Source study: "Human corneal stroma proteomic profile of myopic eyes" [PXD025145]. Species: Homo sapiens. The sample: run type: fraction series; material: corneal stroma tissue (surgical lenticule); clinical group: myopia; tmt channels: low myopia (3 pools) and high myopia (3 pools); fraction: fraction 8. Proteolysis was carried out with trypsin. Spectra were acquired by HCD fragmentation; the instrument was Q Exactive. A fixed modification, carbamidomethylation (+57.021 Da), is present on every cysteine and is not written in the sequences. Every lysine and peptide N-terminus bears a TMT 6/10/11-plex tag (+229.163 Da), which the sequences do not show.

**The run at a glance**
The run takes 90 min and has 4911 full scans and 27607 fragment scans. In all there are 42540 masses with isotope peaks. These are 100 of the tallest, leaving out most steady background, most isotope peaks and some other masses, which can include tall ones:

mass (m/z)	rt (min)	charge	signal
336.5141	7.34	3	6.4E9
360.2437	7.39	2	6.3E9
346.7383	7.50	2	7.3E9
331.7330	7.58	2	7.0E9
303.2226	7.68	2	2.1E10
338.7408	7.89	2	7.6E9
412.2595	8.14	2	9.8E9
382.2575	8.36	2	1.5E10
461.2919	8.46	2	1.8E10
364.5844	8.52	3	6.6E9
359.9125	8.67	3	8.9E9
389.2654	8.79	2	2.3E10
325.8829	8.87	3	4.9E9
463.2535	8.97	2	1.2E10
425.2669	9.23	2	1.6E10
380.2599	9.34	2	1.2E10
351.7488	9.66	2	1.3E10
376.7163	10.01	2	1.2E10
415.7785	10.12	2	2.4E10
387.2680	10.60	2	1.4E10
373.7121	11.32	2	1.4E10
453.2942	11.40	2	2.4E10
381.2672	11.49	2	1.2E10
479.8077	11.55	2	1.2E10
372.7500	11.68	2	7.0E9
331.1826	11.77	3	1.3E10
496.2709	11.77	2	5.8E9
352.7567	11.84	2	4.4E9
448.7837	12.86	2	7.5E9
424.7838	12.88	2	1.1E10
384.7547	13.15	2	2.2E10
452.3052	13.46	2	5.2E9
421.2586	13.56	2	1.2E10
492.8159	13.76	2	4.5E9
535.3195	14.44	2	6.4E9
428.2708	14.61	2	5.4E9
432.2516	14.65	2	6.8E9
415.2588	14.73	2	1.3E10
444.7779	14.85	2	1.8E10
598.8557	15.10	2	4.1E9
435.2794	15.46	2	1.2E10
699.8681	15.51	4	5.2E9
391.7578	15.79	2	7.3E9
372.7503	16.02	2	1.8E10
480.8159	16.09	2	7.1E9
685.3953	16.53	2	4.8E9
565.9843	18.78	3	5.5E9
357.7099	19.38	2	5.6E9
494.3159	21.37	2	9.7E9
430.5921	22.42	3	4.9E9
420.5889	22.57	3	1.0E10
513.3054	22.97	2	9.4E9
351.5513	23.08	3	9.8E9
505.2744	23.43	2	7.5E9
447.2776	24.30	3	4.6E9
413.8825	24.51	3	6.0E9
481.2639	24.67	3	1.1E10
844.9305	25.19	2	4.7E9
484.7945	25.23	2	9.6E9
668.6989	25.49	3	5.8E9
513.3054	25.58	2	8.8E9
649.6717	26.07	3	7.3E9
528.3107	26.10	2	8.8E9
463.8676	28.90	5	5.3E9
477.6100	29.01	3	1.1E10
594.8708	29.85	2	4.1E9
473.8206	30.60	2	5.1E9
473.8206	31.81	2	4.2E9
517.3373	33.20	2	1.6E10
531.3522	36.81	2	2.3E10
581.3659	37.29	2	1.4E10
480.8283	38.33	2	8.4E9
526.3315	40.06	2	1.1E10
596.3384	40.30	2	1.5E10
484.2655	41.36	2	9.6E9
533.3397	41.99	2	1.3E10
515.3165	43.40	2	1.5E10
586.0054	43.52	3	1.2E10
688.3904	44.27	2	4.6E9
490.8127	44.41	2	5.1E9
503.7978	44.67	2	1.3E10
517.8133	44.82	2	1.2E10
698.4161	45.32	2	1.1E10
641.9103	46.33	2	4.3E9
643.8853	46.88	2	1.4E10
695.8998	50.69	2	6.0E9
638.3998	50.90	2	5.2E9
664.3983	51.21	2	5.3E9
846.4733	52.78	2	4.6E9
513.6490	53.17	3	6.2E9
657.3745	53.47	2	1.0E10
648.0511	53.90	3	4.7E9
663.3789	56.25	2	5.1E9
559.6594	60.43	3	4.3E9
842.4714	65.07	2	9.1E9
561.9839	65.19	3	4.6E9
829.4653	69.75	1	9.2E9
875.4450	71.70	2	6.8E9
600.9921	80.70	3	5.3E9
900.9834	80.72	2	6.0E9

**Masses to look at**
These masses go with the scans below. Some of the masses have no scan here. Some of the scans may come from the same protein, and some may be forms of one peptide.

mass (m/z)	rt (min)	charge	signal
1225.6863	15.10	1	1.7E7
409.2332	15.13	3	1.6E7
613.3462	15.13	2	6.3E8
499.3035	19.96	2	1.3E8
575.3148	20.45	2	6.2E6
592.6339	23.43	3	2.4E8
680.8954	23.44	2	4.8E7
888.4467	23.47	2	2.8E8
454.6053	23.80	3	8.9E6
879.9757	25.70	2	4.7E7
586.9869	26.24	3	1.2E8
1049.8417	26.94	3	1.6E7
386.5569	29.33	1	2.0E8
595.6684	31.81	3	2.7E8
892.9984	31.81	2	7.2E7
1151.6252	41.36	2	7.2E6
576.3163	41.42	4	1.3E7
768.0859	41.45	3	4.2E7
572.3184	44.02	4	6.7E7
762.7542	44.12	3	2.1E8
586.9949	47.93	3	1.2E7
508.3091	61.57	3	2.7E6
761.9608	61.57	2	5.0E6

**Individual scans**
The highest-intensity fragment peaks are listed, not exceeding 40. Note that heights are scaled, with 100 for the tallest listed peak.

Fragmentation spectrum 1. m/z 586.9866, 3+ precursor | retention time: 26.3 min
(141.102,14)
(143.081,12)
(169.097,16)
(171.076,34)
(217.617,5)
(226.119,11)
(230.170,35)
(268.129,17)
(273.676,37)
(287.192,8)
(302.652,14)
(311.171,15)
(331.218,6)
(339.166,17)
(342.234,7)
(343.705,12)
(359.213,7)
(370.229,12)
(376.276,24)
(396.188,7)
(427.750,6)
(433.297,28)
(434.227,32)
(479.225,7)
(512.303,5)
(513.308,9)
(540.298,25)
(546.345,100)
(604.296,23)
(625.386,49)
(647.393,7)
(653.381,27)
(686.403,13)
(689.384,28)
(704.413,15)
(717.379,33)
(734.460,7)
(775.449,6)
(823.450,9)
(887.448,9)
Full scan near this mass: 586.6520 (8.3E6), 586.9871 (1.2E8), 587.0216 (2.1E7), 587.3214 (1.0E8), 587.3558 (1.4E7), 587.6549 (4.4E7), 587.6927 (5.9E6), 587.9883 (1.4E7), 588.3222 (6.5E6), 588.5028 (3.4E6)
First choice: GM(ox)P(ox)GLP(ox)GPAGTP(ox)GK [0.75] / something else [0.25]
Ions assigned: 141.102 [internal-PA-CO] | 143.081 [internal-P(ox)G-CO] | 169.097 [internal-PA] | 171.076 [internal-P(ox)G] | 226.119 [internal-GPA] | 230.170 [tag ion] | 268.129 [internal-P(ox)GP] | 273.676 [y3²⁺] | 287.192 [b1] | 339.166 [internal-P(ox)GPA] | 343.705 [y5-H2O²⁺] | 370.229 [b2-CH4SO] | 376.276 [y1] | 396.188 [internal-P(ox)GPAG] | 427.750 [y7-H2O²⁺] | 433.297 [y2] | 434.227 [b2] | 540.298 [b4-CH4SO] | 546.345 [y3] | 604.296 [b4] | 647.393 [y4] | 653.381 [b5-CH4SO] | 686.403 [y5-H2O] | 689.384 [a5] | 704.413 [y5] | 717.379 [b5] | 775.449 [y6] | 823.450 [b7-CH4SO] | 887.448 [b7]

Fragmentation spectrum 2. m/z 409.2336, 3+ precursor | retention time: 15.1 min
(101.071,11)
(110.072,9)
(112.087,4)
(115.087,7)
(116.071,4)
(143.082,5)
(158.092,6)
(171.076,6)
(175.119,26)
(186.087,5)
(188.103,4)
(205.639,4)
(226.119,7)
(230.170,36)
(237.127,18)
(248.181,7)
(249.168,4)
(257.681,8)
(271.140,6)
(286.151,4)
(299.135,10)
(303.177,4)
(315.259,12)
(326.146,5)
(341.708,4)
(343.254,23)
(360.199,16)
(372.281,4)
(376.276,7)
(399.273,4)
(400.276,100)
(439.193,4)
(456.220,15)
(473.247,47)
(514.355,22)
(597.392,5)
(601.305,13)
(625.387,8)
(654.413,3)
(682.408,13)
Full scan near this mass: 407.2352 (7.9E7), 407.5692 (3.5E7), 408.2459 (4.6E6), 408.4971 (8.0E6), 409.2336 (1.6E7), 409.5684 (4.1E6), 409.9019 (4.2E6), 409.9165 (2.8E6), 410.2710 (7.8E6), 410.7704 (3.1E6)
First choice: LGPQGAP(ox)GQR [0.90]
Ions assigned: 101.071 [imm Q] | 112.087 [imm R-NH3] | 143.082 [internal-P(ox)G-CO] | 158.092 [y1-NH3] | 171.076 [internal-P(ox)G] | 175.119 [y1] | 186.087 [internal-QG] | 226.119 [internal-PQ] | 230.170 [tag ion] | 237.127 [y4²⁺] | 286.151 [y2-NH3] | 299.135 [internal-P(ox)GQ] | 303.177 [y2] | 315.259 [a1] | 343.254 [b1] | 360.199 [y3] | 372.281 [a2] | 400.276 [b2] | 456.220 [y4-NH3] | 473.247 [y4] | 597.392 [a4] | 601.305 [y6] | 625.387 [b4] | 654.413 [a5] | 682.408 [b5]

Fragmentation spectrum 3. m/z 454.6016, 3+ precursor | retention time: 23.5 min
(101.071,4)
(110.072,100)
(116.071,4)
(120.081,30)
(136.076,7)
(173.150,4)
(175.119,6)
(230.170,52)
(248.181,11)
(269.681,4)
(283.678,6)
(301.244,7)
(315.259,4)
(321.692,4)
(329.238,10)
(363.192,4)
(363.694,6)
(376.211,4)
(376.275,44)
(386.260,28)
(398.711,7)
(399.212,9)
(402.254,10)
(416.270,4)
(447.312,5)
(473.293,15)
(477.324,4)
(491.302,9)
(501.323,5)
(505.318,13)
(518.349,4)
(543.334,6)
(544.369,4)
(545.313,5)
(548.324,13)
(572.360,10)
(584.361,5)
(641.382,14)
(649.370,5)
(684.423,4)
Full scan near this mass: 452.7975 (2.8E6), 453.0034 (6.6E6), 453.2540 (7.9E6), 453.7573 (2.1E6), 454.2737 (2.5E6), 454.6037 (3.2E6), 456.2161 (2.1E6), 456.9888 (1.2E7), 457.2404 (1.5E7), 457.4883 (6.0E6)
First choice: VGPTGATGDK isolated at M+1 [0.99]
Ions assigned: 230.170 [tag ion] | 301.244 [a1] | 329.238 [b1] | 376.275 [y1] | 386.260 [b2] | 473.293 [y2-H2O] | 491.302 [y2] | 548.324 [y3] | 584.361 [b4] | 641.382 [b5] | 649.370 [y4]

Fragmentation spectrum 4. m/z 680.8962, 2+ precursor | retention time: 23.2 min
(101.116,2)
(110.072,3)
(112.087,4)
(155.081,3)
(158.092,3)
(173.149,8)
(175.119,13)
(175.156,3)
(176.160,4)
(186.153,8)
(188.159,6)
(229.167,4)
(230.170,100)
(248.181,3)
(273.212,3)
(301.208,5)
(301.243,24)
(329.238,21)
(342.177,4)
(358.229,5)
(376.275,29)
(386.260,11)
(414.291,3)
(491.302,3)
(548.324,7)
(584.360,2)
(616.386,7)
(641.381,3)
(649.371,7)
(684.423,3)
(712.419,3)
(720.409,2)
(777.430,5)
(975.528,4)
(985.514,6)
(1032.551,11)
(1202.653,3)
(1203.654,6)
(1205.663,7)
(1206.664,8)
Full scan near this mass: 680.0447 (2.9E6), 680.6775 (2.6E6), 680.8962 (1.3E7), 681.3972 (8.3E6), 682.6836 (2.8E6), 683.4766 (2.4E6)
First choice: VGPTGATGDK [0.99]
Ions assigned: 230.170 [tag ion] | 301.243 [a1] | 329.238 [b1] | 376.275 [y1] | 386.260 [b2] | 491.302 [y2] | 548.324 [y3] | 584.360 [b4] | 641.381 [b5] | 649.371 [y4] | 684.423 [a6] | 712.419 [b6] | 720.409 [y5] | 777.430 [y6] | 975.528 [y8] | 985.514 [b9] | 1032.551 [y9]

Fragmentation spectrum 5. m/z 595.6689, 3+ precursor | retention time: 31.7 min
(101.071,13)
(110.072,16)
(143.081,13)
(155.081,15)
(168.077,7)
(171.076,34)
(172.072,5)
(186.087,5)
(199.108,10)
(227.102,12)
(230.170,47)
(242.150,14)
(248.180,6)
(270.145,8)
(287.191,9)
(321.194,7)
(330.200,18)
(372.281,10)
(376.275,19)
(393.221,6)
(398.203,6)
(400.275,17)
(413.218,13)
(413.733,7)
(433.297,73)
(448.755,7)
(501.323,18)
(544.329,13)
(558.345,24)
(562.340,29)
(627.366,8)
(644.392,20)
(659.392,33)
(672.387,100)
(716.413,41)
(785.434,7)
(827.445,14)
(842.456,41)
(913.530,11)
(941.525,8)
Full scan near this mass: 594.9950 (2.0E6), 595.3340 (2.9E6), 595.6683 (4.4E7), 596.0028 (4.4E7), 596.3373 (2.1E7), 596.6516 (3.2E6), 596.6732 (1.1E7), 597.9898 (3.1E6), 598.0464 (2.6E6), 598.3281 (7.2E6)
First choice: GLTGNP(ox)GVQGPEGK [0.90]
Ions assigned: 101.071 [imm Q] | 143.081 [internal-P(ox)G-CO] | 155.081 [internal-GP] | 171.076 [internal-P(ox)G] | 172.072 [internal-GN] | 186.087 [internal-QG] | 199.108 [internal-PE-CO] | 227.102 [internal-PE] | 230.170 [tag ion] | 270.145 [internal-P(ox)GV] | 287.191 [b1] | 321.194 [y4-H2O²⁺] | 330.200 [y4²⁺] | 372.281 [a2] | 376.275 [y1] | 398.203 [internal-P(ox)GVQ] | 400.275 [b2] | 413.733 [y6-H2O²⁺] | 433.297 [y2] | 501.323 [b3] | 544.329 [y3-H2O] | 558.345 [b4] | 562.340 [y3] | 644.392 [a5] | 659.392 [y4] | 672.387 [b5] | 716.413 [y5] | 785.434 [b6] | 827.445 [y6-NH3] | 842.456 [b7] | 913.530 [a8] | 941.525 [b8]

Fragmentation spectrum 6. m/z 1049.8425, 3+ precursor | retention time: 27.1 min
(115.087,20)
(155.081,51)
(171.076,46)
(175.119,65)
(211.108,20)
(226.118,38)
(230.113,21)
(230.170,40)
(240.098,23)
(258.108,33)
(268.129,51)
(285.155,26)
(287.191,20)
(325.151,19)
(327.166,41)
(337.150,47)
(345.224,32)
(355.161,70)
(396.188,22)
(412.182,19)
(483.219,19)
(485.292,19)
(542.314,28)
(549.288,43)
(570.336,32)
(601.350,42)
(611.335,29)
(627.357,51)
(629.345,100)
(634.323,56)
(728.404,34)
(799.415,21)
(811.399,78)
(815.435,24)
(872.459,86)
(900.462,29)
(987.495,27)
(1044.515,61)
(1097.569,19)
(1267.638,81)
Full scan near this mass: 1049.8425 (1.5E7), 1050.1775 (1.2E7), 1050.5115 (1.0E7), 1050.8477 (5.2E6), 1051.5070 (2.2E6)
First choice: GPTGSP(ox)GTSGPP(ox)GSAGPP(ox)GSP(ox)GPQGSTGPQGIR [0.65] / something else [0.35]
Ions assigned: 155.081 [internal-GP] | 171.076 [internal-P(ox)G] | 175.119 [y1] | 211.108 [internal-PP(ox)] | 226.118 [internal-PQ] | 230.170 [tag ion] | 240.098 [internal-GSP(ox)-H2O] | 258.108 [internal-GSP(ox)] | 268.129 [internal-GPP(ox)] | 287.191 [b1] | 325.151 [internal-GPP(ox)G] | 345.224 [y3] | 355.161 [internal-SGPP(ox)] | 396.188 [internal-P(ox)GPQ] | 483.219 [internal-PP(ox)GSAG] | 485.292 [b3] | 542.314 [b4] | 549.288 [y11²⁺] | 570.336 [y5] | 601.350 [a5] | 611.335 [b5-H2O] | 627.357 [y6] | 629.345 [b5] | 634.323 [y13²⁺] | 728.404 [y7] | 799.415 [b7] | 811.399 [y17²⁺] | 815.435 [y8] | 872.459 [y9] | 900.462 [b8] | 987.495 [b9] | 1044.515 [b10] | 1097.569 [y11] | 1267.638 [y13]

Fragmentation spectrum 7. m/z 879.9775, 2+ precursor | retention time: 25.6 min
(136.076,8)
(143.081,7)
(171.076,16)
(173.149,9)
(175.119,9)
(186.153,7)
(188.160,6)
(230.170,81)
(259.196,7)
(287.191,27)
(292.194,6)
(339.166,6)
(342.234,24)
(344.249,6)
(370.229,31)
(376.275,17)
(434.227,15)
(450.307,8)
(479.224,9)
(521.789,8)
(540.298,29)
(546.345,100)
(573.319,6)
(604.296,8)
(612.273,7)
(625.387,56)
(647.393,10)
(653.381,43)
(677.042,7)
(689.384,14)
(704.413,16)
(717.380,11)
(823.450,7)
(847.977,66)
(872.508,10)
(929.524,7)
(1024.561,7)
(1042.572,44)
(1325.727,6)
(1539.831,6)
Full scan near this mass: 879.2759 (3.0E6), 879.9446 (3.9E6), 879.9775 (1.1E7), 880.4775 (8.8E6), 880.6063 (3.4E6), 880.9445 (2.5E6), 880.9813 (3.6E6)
First choice: GM(ox)P(ox)GLP(ox)GPAGTP(ox)GK [0.75] / something else [0.25]
Ions assigned: 230.170 [tag ion] | 259.196 [a1] | 287.191 [b1] | 339.166 [internal-P(ox)GPA] | 370.229 [b2-CH4SO] | 376.275 [y1] | 434.227 [b2] | 521.789 [y9²⁺] | 540.298 [b4-CH4SO] | 546.345 [y3] | 604.296 [b4] | 647.393 [y4] | 653.381 [b5-CH4SO] | 689.384 [a5] | 704.413 [y5] | 717.380 [b5] | 823.450 [b7-CH4SO] | 847.977 [precursor-CH4SO²⁺] | 872.508 [y7] | 929.524 [y8] | 1024.561 [y9-H2O] | 1042.572 [y9] | 1325.727 [y12]

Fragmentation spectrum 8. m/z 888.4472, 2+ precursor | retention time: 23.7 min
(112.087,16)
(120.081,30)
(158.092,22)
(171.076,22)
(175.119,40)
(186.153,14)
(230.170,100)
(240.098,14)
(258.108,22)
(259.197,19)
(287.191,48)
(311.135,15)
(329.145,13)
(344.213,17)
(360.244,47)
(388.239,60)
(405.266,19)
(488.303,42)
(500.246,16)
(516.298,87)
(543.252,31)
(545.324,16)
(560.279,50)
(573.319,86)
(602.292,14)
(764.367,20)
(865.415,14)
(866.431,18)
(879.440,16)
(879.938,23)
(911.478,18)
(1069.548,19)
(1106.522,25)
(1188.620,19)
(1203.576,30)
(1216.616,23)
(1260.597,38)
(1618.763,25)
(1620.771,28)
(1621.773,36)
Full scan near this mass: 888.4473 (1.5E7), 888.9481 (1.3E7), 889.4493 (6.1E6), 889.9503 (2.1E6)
First choice: GTQGPP(ox)GATGFP(ox)GSAGR [0.70] / something else [0.30]
Ions assigned: 112.087 [imm R-NH3] | 120.081 [imm F] | 158.092 [y1-NH3] | 171.076 [internal-P(ox)G] | 175.119 [y1] | 230.170 [tag ion] | 240.098 [internal-P(ox)GS-H2O] | 258.108 [internal-P(ox)GS] | 259.197 [a1] | 287.191 [b1] | 329.145 [internal-P(ox)GSA] | 360.244 [a2] | 388.239 [b2] | 488.303 [a3] | 516.298 [b3] | 543.252 [y6-NH3] | 545.324 [a4] | 560.279 [y6] | 573.319 [b4] | 602.292 [y13²⁺] | 764.367 [y8] | 865.415 [y9] | 879.440 [precursor-H2O²⁺] | 879.938 [precursor-NH3²⁺] | 911.478 [b8] | 1069.548 [b10] | 1106.522 [y12] | 1188.620 [a11] | 1203.576 [y13] | 1216.616 [b11] | 1260.597 [y14]

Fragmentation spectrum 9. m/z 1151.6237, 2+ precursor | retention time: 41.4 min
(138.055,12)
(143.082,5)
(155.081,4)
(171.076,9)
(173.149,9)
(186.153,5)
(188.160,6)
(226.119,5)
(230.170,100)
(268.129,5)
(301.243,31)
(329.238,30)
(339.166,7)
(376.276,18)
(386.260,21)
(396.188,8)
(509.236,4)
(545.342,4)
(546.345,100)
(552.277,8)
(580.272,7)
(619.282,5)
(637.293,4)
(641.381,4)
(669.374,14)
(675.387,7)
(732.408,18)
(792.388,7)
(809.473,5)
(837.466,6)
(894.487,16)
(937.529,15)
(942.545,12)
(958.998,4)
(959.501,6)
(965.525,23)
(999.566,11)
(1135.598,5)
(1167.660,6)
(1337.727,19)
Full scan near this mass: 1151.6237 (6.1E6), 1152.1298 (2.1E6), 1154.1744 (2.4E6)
First choice: VGP(ox)P(ox)GPAGAP(ox)GPAGPLGEP(ox)GK [0.70] / something else [0.30]
Ions assigned: 143.082 [internal-GP(ox)-CO] | 155.081 [internal-GP] | 171.076 [internal-GP(ox)] | 226.119 [internal-GPA] | 230.170 [tag ion] | 268.129 [internal-P(ox)GP] | 301.243 [a1] | 329.238 [b1] | 339.166 [internal-P(ox)GPA] | 376.276 [y1] | 386.260 [b2] | 396.188 [internal-P(ox)GPAG] | 509.236 [internal-P(ox)P(ox)GPAG] | 546.345 [y3] | 641.381 [a5] | 669.374 [b5] | 675.387 [y4] | 732.408 [y5] | 809.473 [a7] | 837.466 [b7] | 894.487 [b8] | 937.529 [a9] | 942.545 [y7] | 958.998 [y19²⁺] | 959.501 [y19²⁺ isotope] | 965.525 [b9] | 999.566 [y8] | 1135.598 [b11] | 1167.660 [y10] | 1337.727 [y12]

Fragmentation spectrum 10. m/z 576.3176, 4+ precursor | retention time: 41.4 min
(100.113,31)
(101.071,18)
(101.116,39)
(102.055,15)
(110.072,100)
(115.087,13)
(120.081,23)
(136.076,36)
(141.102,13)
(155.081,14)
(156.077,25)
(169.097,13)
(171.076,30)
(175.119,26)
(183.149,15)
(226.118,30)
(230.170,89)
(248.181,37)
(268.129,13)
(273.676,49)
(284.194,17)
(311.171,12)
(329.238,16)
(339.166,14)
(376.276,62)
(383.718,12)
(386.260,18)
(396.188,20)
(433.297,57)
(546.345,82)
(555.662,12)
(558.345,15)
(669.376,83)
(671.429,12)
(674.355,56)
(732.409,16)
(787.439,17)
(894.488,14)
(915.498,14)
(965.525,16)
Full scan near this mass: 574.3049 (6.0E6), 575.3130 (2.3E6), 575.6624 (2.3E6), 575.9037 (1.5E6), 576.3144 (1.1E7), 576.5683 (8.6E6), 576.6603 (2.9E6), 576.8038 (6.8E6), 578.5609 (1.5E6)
First choice: VGP(ox)P(ox)GPAGAP(ox)GPAGPLGEP(ox)GK [0.35] / something else [0.65]
Ions assigned: 102.055 [imm E] | 226.118 [internal-GPA] | 230.170 [tag ion] | 268.129 [internal-P(ox)GP] | 273.676 [y3²⁺] | 329.238 [b1] | 339.166 [internal-P(ox)GPA] | 376.276 [y1] | 386.260 [b2] | 396.188 [internal-P(ox)GPAG] | 433.297 [y2] | 546.345 [y3] | 669.376 [b5] | 732.409 [y5] | 894.488 [b8] | 965.525 [b9]

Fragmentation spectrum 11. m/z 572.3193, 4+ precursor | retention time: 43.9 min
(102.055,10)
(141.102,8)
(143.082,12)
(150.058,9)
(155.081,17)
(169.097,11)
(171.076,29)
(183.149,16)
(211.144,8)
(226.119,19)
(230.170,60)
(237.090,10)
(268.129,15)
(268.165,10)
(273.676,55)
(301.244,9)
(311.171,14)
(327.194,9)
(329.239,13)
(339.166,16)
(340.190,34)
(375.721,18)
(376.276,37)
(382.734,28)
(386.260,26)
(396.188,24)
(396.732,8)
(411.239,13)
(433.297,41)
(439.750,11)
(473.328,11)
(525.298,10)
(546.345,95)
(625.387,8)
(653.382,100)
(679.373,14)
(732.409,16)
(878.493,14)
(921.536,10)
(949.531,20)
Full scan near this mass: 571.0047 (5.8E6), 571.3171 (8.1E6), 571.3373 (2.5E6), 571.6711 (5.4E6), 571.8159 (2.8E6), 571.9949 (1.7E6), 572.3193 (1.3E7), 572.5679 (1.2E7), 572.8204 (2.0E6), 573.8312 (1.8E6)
First choice: VGPP(ox)GPAGAP(ox)GPAGPLGEP(ox)GK [0.30] / something else [0.70]
Ions assigned: 102.055 [imm E] | 141.102 [internal-PA-CO] | 143.082 [internal-P(ox)G-CO] | 155.081 [internal-GP] | 169.097 [internal-PA] | 171.076 [internal-P(ox)G] | 183.149 [internal-PL-CO] | 211.144 [internal-PL] | 226.119 [internal-GPA] | 230.170 [tag ion] | 268.129 [internal-GPP(ox)] | 268.165 [internal-GPL] | 273.676 [y3²⁺] | 301.244 [a1] | 329.239 [b1] | 339.166 [internal-P(ox)GPA] | 376.276 [y1] | 386.260 [b2] | 396.188 [internal-P(ox)GPAG] | 433.297 [y2] | 546.345 [y3] | 625.387 [a5] | 653.382 [b5] | 732.409 [y5] | 878.493 [b8] | 921.536 [a9] | 949.531 [b9]

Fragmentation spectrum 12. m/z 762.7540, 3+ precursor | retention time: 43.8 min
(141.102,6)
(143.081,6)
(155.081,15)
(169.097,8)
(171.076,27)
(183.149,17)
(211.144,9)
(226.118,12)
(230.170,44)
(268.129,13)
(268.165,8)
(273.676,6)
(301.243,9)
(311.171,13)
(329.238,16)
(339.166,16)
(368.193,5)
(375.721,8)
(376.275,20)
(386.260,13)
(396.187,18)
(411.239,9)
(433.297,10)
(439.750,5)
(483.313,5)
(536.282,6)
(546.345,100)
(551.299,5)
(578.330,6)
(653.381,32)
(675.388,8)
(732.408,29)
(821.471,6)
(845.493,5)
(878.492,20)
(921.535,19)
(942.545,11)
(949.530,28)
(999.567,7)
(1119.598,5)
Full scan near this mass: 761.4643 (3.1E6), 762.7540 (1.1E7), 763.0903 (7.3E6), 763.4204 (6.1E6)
First choice: VGPP(ox)GPAGAP(ox)GPAGPLGEP(ox)GK [0.70] / something else [0.30]
Ions assigned: 141.102 [internal-PA-CO] | 143.081 [internal-P(ox)G-CO] | 155.081 [internal-GP] | 169.097 [internal-PA] | 171.076 [internal-P(ox)G] | 183.149 [internal-PL-CO] | 211.144 [internal-PL] | 226.118 [internal-GPA] | 230.170 [tag ion] | 268.129 [internal-GPP(ox)] | 268.165 [internal-GPL] | 273.676 [y3²⁺] | 301.243 [a1] | 329.238 [b1] | 339.166 [internal-P(ox)GPA] | 376.275 [y1] | 386.260 [b2] | 396.187 [internal-P(ox)GPAG] | 433.297 [y2] | 483.313 [b3] | 546.345 [y3] | 653.381 [b5] | 675.388 [y4] | 732.408 [y5] | 821.471 [b7] | 845.493 [y6] | 878.492 [b8] | 921.535 [a9] | 942.545 [y7] | 949.530 [b9] | 999.567 [y8] | 1119.598 [b11]

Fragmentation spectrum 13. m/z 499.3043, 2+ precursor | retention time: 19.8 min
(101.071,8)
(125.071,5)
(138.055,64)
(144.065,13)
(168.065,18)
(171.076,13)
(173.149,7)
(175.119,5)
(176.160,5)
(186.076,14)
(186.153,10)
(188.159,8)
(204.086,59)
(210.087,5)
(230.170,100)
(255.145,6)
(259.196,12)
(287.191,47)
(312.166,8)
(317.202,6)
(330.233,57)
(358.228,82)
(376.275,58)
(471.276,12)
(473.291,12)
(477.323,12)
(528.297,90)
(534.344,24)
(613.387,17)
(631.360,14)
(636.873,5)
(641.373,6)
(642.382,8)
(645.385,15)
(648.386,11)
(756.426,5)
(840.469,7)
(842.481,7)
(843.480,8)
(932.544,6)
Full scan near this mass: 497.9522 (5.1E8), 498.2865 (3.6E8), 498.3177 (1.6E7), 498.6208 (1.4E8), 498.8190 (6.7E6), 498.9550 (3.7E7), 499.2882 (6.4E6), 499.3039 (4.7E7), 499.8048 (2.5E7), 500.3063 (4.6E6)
First choice: SVGPVGPR [0.55] / something else [0.45]
Ions assigned: 175.119 [y1] | 230.170 [tag ion] | 255.145 [y2-NH3] | 312.166 [y3-NH3] | 317.202 [b1] | 473.291 [b3]

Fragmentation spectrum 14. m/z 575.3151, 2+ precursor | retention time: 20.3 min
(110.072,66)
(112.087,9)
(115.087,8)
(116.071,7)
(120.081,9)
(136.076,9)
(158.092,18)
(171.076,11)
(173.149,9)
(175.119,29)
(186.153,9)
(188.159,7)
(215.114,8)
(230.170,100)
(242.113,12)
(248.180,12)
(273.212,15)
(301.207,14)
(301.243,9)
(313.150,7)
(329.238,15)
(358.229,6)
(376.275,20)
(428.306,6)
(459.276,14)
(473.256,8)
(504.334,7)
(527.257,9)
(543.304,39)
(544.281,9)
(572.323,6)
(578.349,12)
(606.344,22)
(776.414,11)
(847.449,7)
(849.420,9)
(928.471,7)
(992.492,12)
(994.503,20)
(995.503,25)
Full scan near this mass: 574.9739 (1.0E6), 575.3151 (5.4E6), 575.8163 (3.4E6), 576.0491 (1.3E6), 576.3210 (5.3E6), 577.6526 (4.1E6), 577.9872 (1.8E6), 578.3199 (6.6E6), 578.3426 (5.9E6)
First choice: ATGFPGSAGR [0.99]
Ions assigned: 112.087 [imm R-NH3] | 120.081 [imm F] | 158.092 [y1-NH3] | 175.119 [y1] | 215.114 [y2-NH3] | 230.170 [tag ion] | 242.113 [internal-PGS] | 273.212 [a1] | 301.207 [b1] | 313.150 [internal-PGSA] | 459.276 [b3] | 527.257 [y6-NH3] | 544.281 [y6] | 578.349 [a4] | 606.344 [b4] | 847.449 [b7] | 849.420 [y9]

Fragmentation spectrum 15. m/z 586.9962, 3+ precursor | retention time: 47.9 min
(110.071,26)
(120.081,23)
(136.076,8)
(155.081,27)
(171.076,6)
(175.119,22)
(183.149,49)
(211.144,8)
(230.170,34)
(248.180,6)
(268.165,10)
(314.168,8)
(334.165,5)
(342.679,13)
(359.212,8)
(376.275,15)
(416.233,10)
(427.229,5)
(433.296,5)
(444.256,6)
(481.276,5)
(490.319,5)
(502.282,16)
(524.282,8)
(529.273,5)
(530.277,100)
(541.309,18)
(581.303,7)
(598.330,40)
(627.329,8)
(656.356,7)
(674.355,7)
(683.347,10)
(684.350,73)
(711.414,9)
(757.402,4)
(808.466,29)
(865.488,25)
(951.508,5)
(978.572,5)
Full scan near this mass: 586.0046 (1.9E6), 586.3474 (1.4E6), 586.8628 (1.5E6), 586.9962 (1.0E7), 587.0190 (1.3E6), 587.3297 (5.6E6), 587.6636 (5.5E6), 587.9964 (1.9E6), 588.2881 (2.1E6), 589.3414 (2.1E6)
First choice: EGNPGPLGPIGPP(ox)GVR [0.70] / something else [0.30]
Ions assigned: 155.081 [internal-PG] | 171.076 [internal-P(ox)G] | 175.119 [y1] | 183.149 [internal-PL-CO] | 211.144 [internal-PL] | 230.170 [tag ion] | 268.165 [internal-GPL] | 359.212 [b1] | 416.233 [b2] | 427.229 [y4-NH3] | 444.256 [y4] | 481.276 [y10-NH3²⁺] | 502.282 [a3] | 524.282 [y5-NH3] | 530.277 [b3] | 541.309 [y5] | 581.303 [y6-NH3] | 598.330 [y6] | 627.329 [b4] | 656.356 [a5] | 684.350 [b5] | 711.414 [y7] | 808.466 [y8] | 865.488 [y9] | 951.508 [b8] | 978.572 [y10]

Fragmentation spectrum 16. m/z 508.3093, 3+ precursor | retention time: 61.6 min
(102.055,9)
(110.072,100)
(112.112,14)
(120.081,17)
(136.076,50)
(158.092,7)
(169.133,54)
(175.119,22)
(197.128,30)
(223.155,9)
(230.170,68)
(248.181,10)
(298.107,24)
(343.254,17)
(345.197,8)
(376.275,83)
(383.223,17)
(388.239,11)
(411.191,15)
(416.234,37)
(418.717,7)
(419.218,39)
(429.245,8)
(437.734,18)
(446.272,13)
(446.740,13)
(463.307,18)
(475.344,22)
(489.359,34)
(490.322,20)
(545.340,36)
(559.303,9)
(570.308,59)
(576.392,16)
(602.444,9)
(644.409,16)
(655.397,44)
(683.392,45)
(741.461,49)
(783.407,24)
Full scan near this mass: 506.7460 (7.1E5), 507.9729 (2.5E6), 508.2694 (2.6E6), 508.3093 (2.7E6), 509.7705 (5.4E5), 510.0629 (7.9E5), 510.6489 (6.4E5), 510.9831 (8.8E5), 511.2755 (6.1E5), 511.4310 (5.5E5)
First choice: GEPGLVPVVTGIR [0.99]
Ions assigned: 102.055 [imm E] | 158.092 [y1-NH3] | 175.119 [y1] | 230.170 [tag ion] | 388.239 [a2] | 416.234 [b2] | 429.245 [y4-NH3] | 446.272 [y4] | 545.340 [y5] | 570.308 [b4] | 644.409 [y6] | 655.397 [a5] | 683.392 [b5] | 741.461 [y7]

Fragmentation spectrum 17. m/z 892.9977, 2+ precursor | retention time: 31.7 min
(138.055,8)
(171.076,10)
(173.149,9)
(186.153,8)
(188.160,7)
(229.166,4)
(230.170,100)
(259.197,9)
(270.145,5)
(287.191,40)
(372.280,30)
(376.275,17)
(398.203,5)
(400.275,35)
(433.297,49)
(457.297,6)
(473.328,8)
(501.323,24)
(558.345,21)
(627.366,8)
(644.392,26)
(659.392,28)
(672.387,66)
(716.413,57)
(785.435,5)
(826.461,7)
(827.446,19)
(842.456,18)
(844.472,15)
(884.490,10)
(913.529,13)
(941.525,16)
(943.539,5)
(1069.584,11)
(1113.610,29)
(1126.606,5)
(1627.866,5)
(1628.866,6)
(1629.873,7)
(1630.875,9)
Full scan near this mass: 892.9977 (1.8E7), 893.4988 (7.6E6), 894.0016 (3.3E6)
Same neutral mass as scan 5, at another charge and at about the same time. Shared peaks include that scan's b5, b6, b7, b8, y1, y2, y4 and y5.
First choice: GLTGNP(ox)GVQGPEGK [0.90]
Ions assigned: 171.076 [internal-P(ox)G] | 230.170 [tag ion] | 259.197 [a1] | 270.145 [internal-P(ox)GV] | 287.191 [b1] | 372.280 [a2] | 376.275 [y1] | 398.203 [internal-P(ox)GVQ] | 400.275 [b2] | 433.297 [y2] | 473.328 [a3] | 501.323 [b3] | 558.345 [b4] | 644.392 [a5] | 659.392 [y4] | 672.387 [b5] | 716.413 [y5] | 785.435 [b6] | 826.461 [y6-H2O] | 827.446 [y6-NH3] | 842.456 [b7] | 844.472 [y6] | 884.490 [precursor-NH3²⁺] | 913.529 [a8] | 941.525 [b8] | 943.539 [y7] | 1069.584 [b9] | 1113.610 [y9] | 1126.606 [b10]

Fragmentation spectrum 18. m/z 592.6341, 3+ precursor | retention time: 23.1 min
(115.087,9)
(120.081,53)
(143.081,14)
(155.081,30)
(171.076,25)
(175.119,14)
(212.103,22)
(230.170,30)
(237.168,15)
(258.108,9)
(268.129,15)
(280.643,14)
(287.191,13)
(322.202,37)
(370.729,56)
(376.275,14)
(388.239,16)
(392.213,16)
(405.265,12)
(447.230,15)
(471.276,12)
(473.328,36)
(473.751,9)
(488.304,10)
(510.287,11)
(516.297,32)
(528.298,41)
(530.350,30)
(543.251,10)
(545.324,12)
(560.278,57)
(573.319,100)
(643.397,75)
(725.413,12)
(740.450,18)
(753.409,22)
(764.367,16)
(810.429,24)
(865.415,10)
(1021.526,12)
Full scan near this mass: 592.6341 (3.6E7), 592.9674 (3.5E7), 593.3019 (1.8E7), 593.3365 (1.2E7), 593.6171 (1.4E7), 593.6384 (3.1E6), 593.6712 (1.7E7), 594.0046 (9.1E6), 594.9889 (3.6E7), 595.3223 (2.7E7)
First choice: GTQGPP(ox)GATGFP(ox)GSAGR [0.70] / something else [0.30]
Ions assigned: 120.081 [imm F] | 175.119 [y1] | 230.170 [tag ion] | 258.108 [internal-P(ox)GS] | 268.129 [internal-GPP(ox)] | 280.643 [y6²⁺] | 287.191 [b1] | 388.239 [b2] | 447.230 [y5] | 488.304 [a3] | 516.297 [b3] | 543.251 [y6-NH3] | 545.324 [a4] | 560.278 [y6] | 573.319 [b4] | 764.367 [y8] | 865.415 [y9]

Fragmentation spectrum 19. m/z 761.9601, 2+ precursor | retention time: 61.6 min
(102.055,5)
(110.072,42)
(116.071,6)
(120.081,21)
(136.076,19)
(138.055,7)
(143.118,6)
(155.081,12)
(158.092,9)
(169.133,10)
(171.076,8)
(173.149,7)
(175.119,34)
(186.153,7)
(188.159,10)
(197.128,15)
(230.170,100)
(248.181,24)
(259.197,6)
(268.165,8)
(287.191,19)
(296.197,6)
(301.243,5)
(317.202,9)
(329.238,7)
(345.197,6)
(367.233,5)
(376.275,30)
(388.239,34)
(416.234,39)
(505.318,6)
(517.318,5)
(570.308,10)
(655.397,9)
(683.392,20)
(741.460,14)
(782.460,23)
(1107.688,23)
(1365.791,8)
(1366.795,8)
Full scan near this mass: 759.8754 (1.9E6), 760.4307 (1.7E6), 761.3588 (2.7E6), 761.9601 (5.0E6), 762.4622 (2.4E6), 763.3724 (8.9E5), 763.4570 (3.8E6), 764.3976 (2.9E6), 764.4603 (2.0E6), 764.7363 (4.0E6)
Same neutral mass as scan 16, at another charge and at about the same time. Shared peaks include that scan's b2, b4, b5, y1 and y7.
First choice: GEPGLVPVVTGIR [0.99]
Ions assigned: 102.055 [imm E] | 158.092 [y1-NH3] | 175.119 [y1] | 230.170 [tag ion] | 259.197 [a1] | 268.165 [internal-PGL] | 287.191 [b1] | 296.197 [internal-VPV] | 367.233 [internal-PGLV] | 388.239 [a2] | 416.234 [b2] | 570.308 [b4] | 655.397 [a5] | 683.392 [b5] | 741.460 [y7] | 782.460 [b6] | 1107.688 [y11]

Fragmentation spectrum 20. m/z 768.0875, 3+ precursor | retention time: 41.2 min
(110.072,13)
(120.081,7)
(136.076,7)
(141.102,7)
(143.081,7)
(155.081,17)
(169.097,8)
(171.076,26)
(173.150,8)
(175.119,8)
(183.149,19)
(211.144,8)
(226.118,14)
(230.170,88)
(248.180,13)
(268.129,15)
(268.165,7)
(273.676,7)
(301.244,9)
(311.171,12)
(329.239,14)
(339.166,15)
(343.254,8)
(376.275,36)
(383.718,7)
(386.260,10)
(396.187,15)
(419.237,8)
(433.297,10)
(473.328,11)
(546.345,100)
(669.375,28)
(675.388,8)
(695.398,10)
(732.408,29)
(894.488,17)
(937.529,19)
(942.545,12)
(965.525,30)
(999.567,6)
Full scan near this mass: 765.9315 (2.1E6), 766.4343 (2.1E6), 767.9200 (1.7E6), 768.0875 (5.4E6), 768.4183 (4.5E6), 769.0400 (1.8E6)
First choice: VGP(ox)P(ox)GPAGAP(ox)GPAGPLGEP(ox)GK [0.65] / something else [0.35]
Ions assigned: 141.102 [internal-PA-CO] | 143.081 [internal-GP(ox)-CO] | 155.081 [internal-GP] | 169.097 [internal-PA] | 171.076 [internal-GP(ox)] | 183.149 [internal-PL-CO] | 211.144 [internal-PL] | 226.118 [internal-GPA] | 230.170 [tag ion] | 268.129 [internal-P(ox)GP] | 268.165 [internal-GPL] | 273.676 [y3²⁺] | 301.244 [a1] | 329.239 [b1] | 339.166 [internal-P(ox)GPA] | 376.275 [y1] | 386.260 [b2] | 396.187 [internal-P(ox)GPAG] | 433.297 [y2] | 546.345 [y3] | 669.375 [b5] | 675.388 [y4] | 732.408 [y5] | 894.488 [b8] | 937.529 [a9] | 942.545 [y7] | 965.525 [b9] | 999.567 [y8]

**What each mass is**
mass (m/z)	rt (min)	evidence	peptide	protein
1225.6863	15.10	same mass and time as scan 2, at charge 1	LGPQGAP(ox)GQR	COL5A2
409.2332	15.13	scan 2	LGPQGAP(ox)GQR	COL5A2
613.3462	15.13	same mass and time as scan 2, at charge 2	LGPQGAP(ox)GQR	COL5A2
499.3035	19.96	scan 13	SVGPVGPR (uncertain)	COL5A2 (or a close relative), if the peptide is right
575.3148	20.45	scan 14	ATGFPGSAGR	COL5A2
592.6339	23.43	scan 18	GTQGPP(ox)GATGFP(ox)GSAGR (uncertain)	COL5A2, if the peptide is right
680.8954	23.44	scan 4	VGPTGATGDK	COL5A2
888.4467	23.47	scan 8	GTQGPP(ox)GATGFP(ox)GSAGR (uncertain)	COL5A2, if the peptide is right
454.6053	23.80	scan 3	VGPTGATGDK isolated at M+1	COL5A2
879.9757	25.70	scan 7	GM(ox)P(ox)GLP(ox)GPAGTP(ox)GK (uncertain)	COL5A2, if the peptide is right
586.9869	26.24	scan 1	GM(ox)P(ox)GLP(ox)GPAGTP(ox)GK (uncertain)	COL5A2, if the peptide is right
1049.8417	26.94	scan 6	GPTGSP(ox)GTSGPP(ox)GSAGPP(ox)GSP(ox)GPQGSTGPQGIR (uncertain)	COL5A2, if the peptide is right
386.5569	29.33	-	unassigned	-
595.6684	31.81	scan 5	GLTGNP(ox)GVQGPEGK	COL5A2
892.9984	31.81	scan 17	GLTGNP(ox)GVQGPEGK	COL5A2
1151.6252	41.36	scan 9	VGP(ox)P(ox)GPAGAP(ox)GPAGPLGEP(ox)GK (uncertain)	COL5A2, if the peptide is right
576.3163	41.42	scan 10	VGP(ox)P(ox)GPAGAP(ox)GPAGPLGEP(ox)GK (only a guess)	COL5A2, if the peptide is right
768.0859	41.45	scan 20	VGP(ox)P(ox)GPAGAP(ox)GPAGPLGEP(ox)GK (uncertain)	COL5A2, if the peptide is right
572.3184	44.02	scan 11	VGPP(ox)GPAGAP(ox)GPAGPLGEP(ox)GK (only a guess)	COL5A2, if the peptide is right
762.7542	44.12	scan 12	VGPP(ox)GPAGAP(ox)GPAGPLGEP(ox)GK (uncertain)	COL5A2, if the peptide is right
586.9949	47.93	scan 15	EGNPGPLGPIGPP(ox)GVR (uncertain)	COL5A2, if the peptide is right
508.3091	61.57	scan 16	GEPGLVPVVTGIR	COL5A2
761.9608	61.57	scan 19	GEPGLVPVVTGIR	COL5A2

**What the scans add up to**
- Scans 2, 3, 4, 5, 14, 16, 17 and 19: 5 peptides of Collagen alpha-2(V) chain (COL5A2, P05997). These scans cover residues 116-128, 347-356, 573-586, 907-916 and 1019-1028 of its 1499 residues. Scans 1, 6, 7, 8, 9, 10, 11, 12, 13, 15, 18 and 20 may belong here too.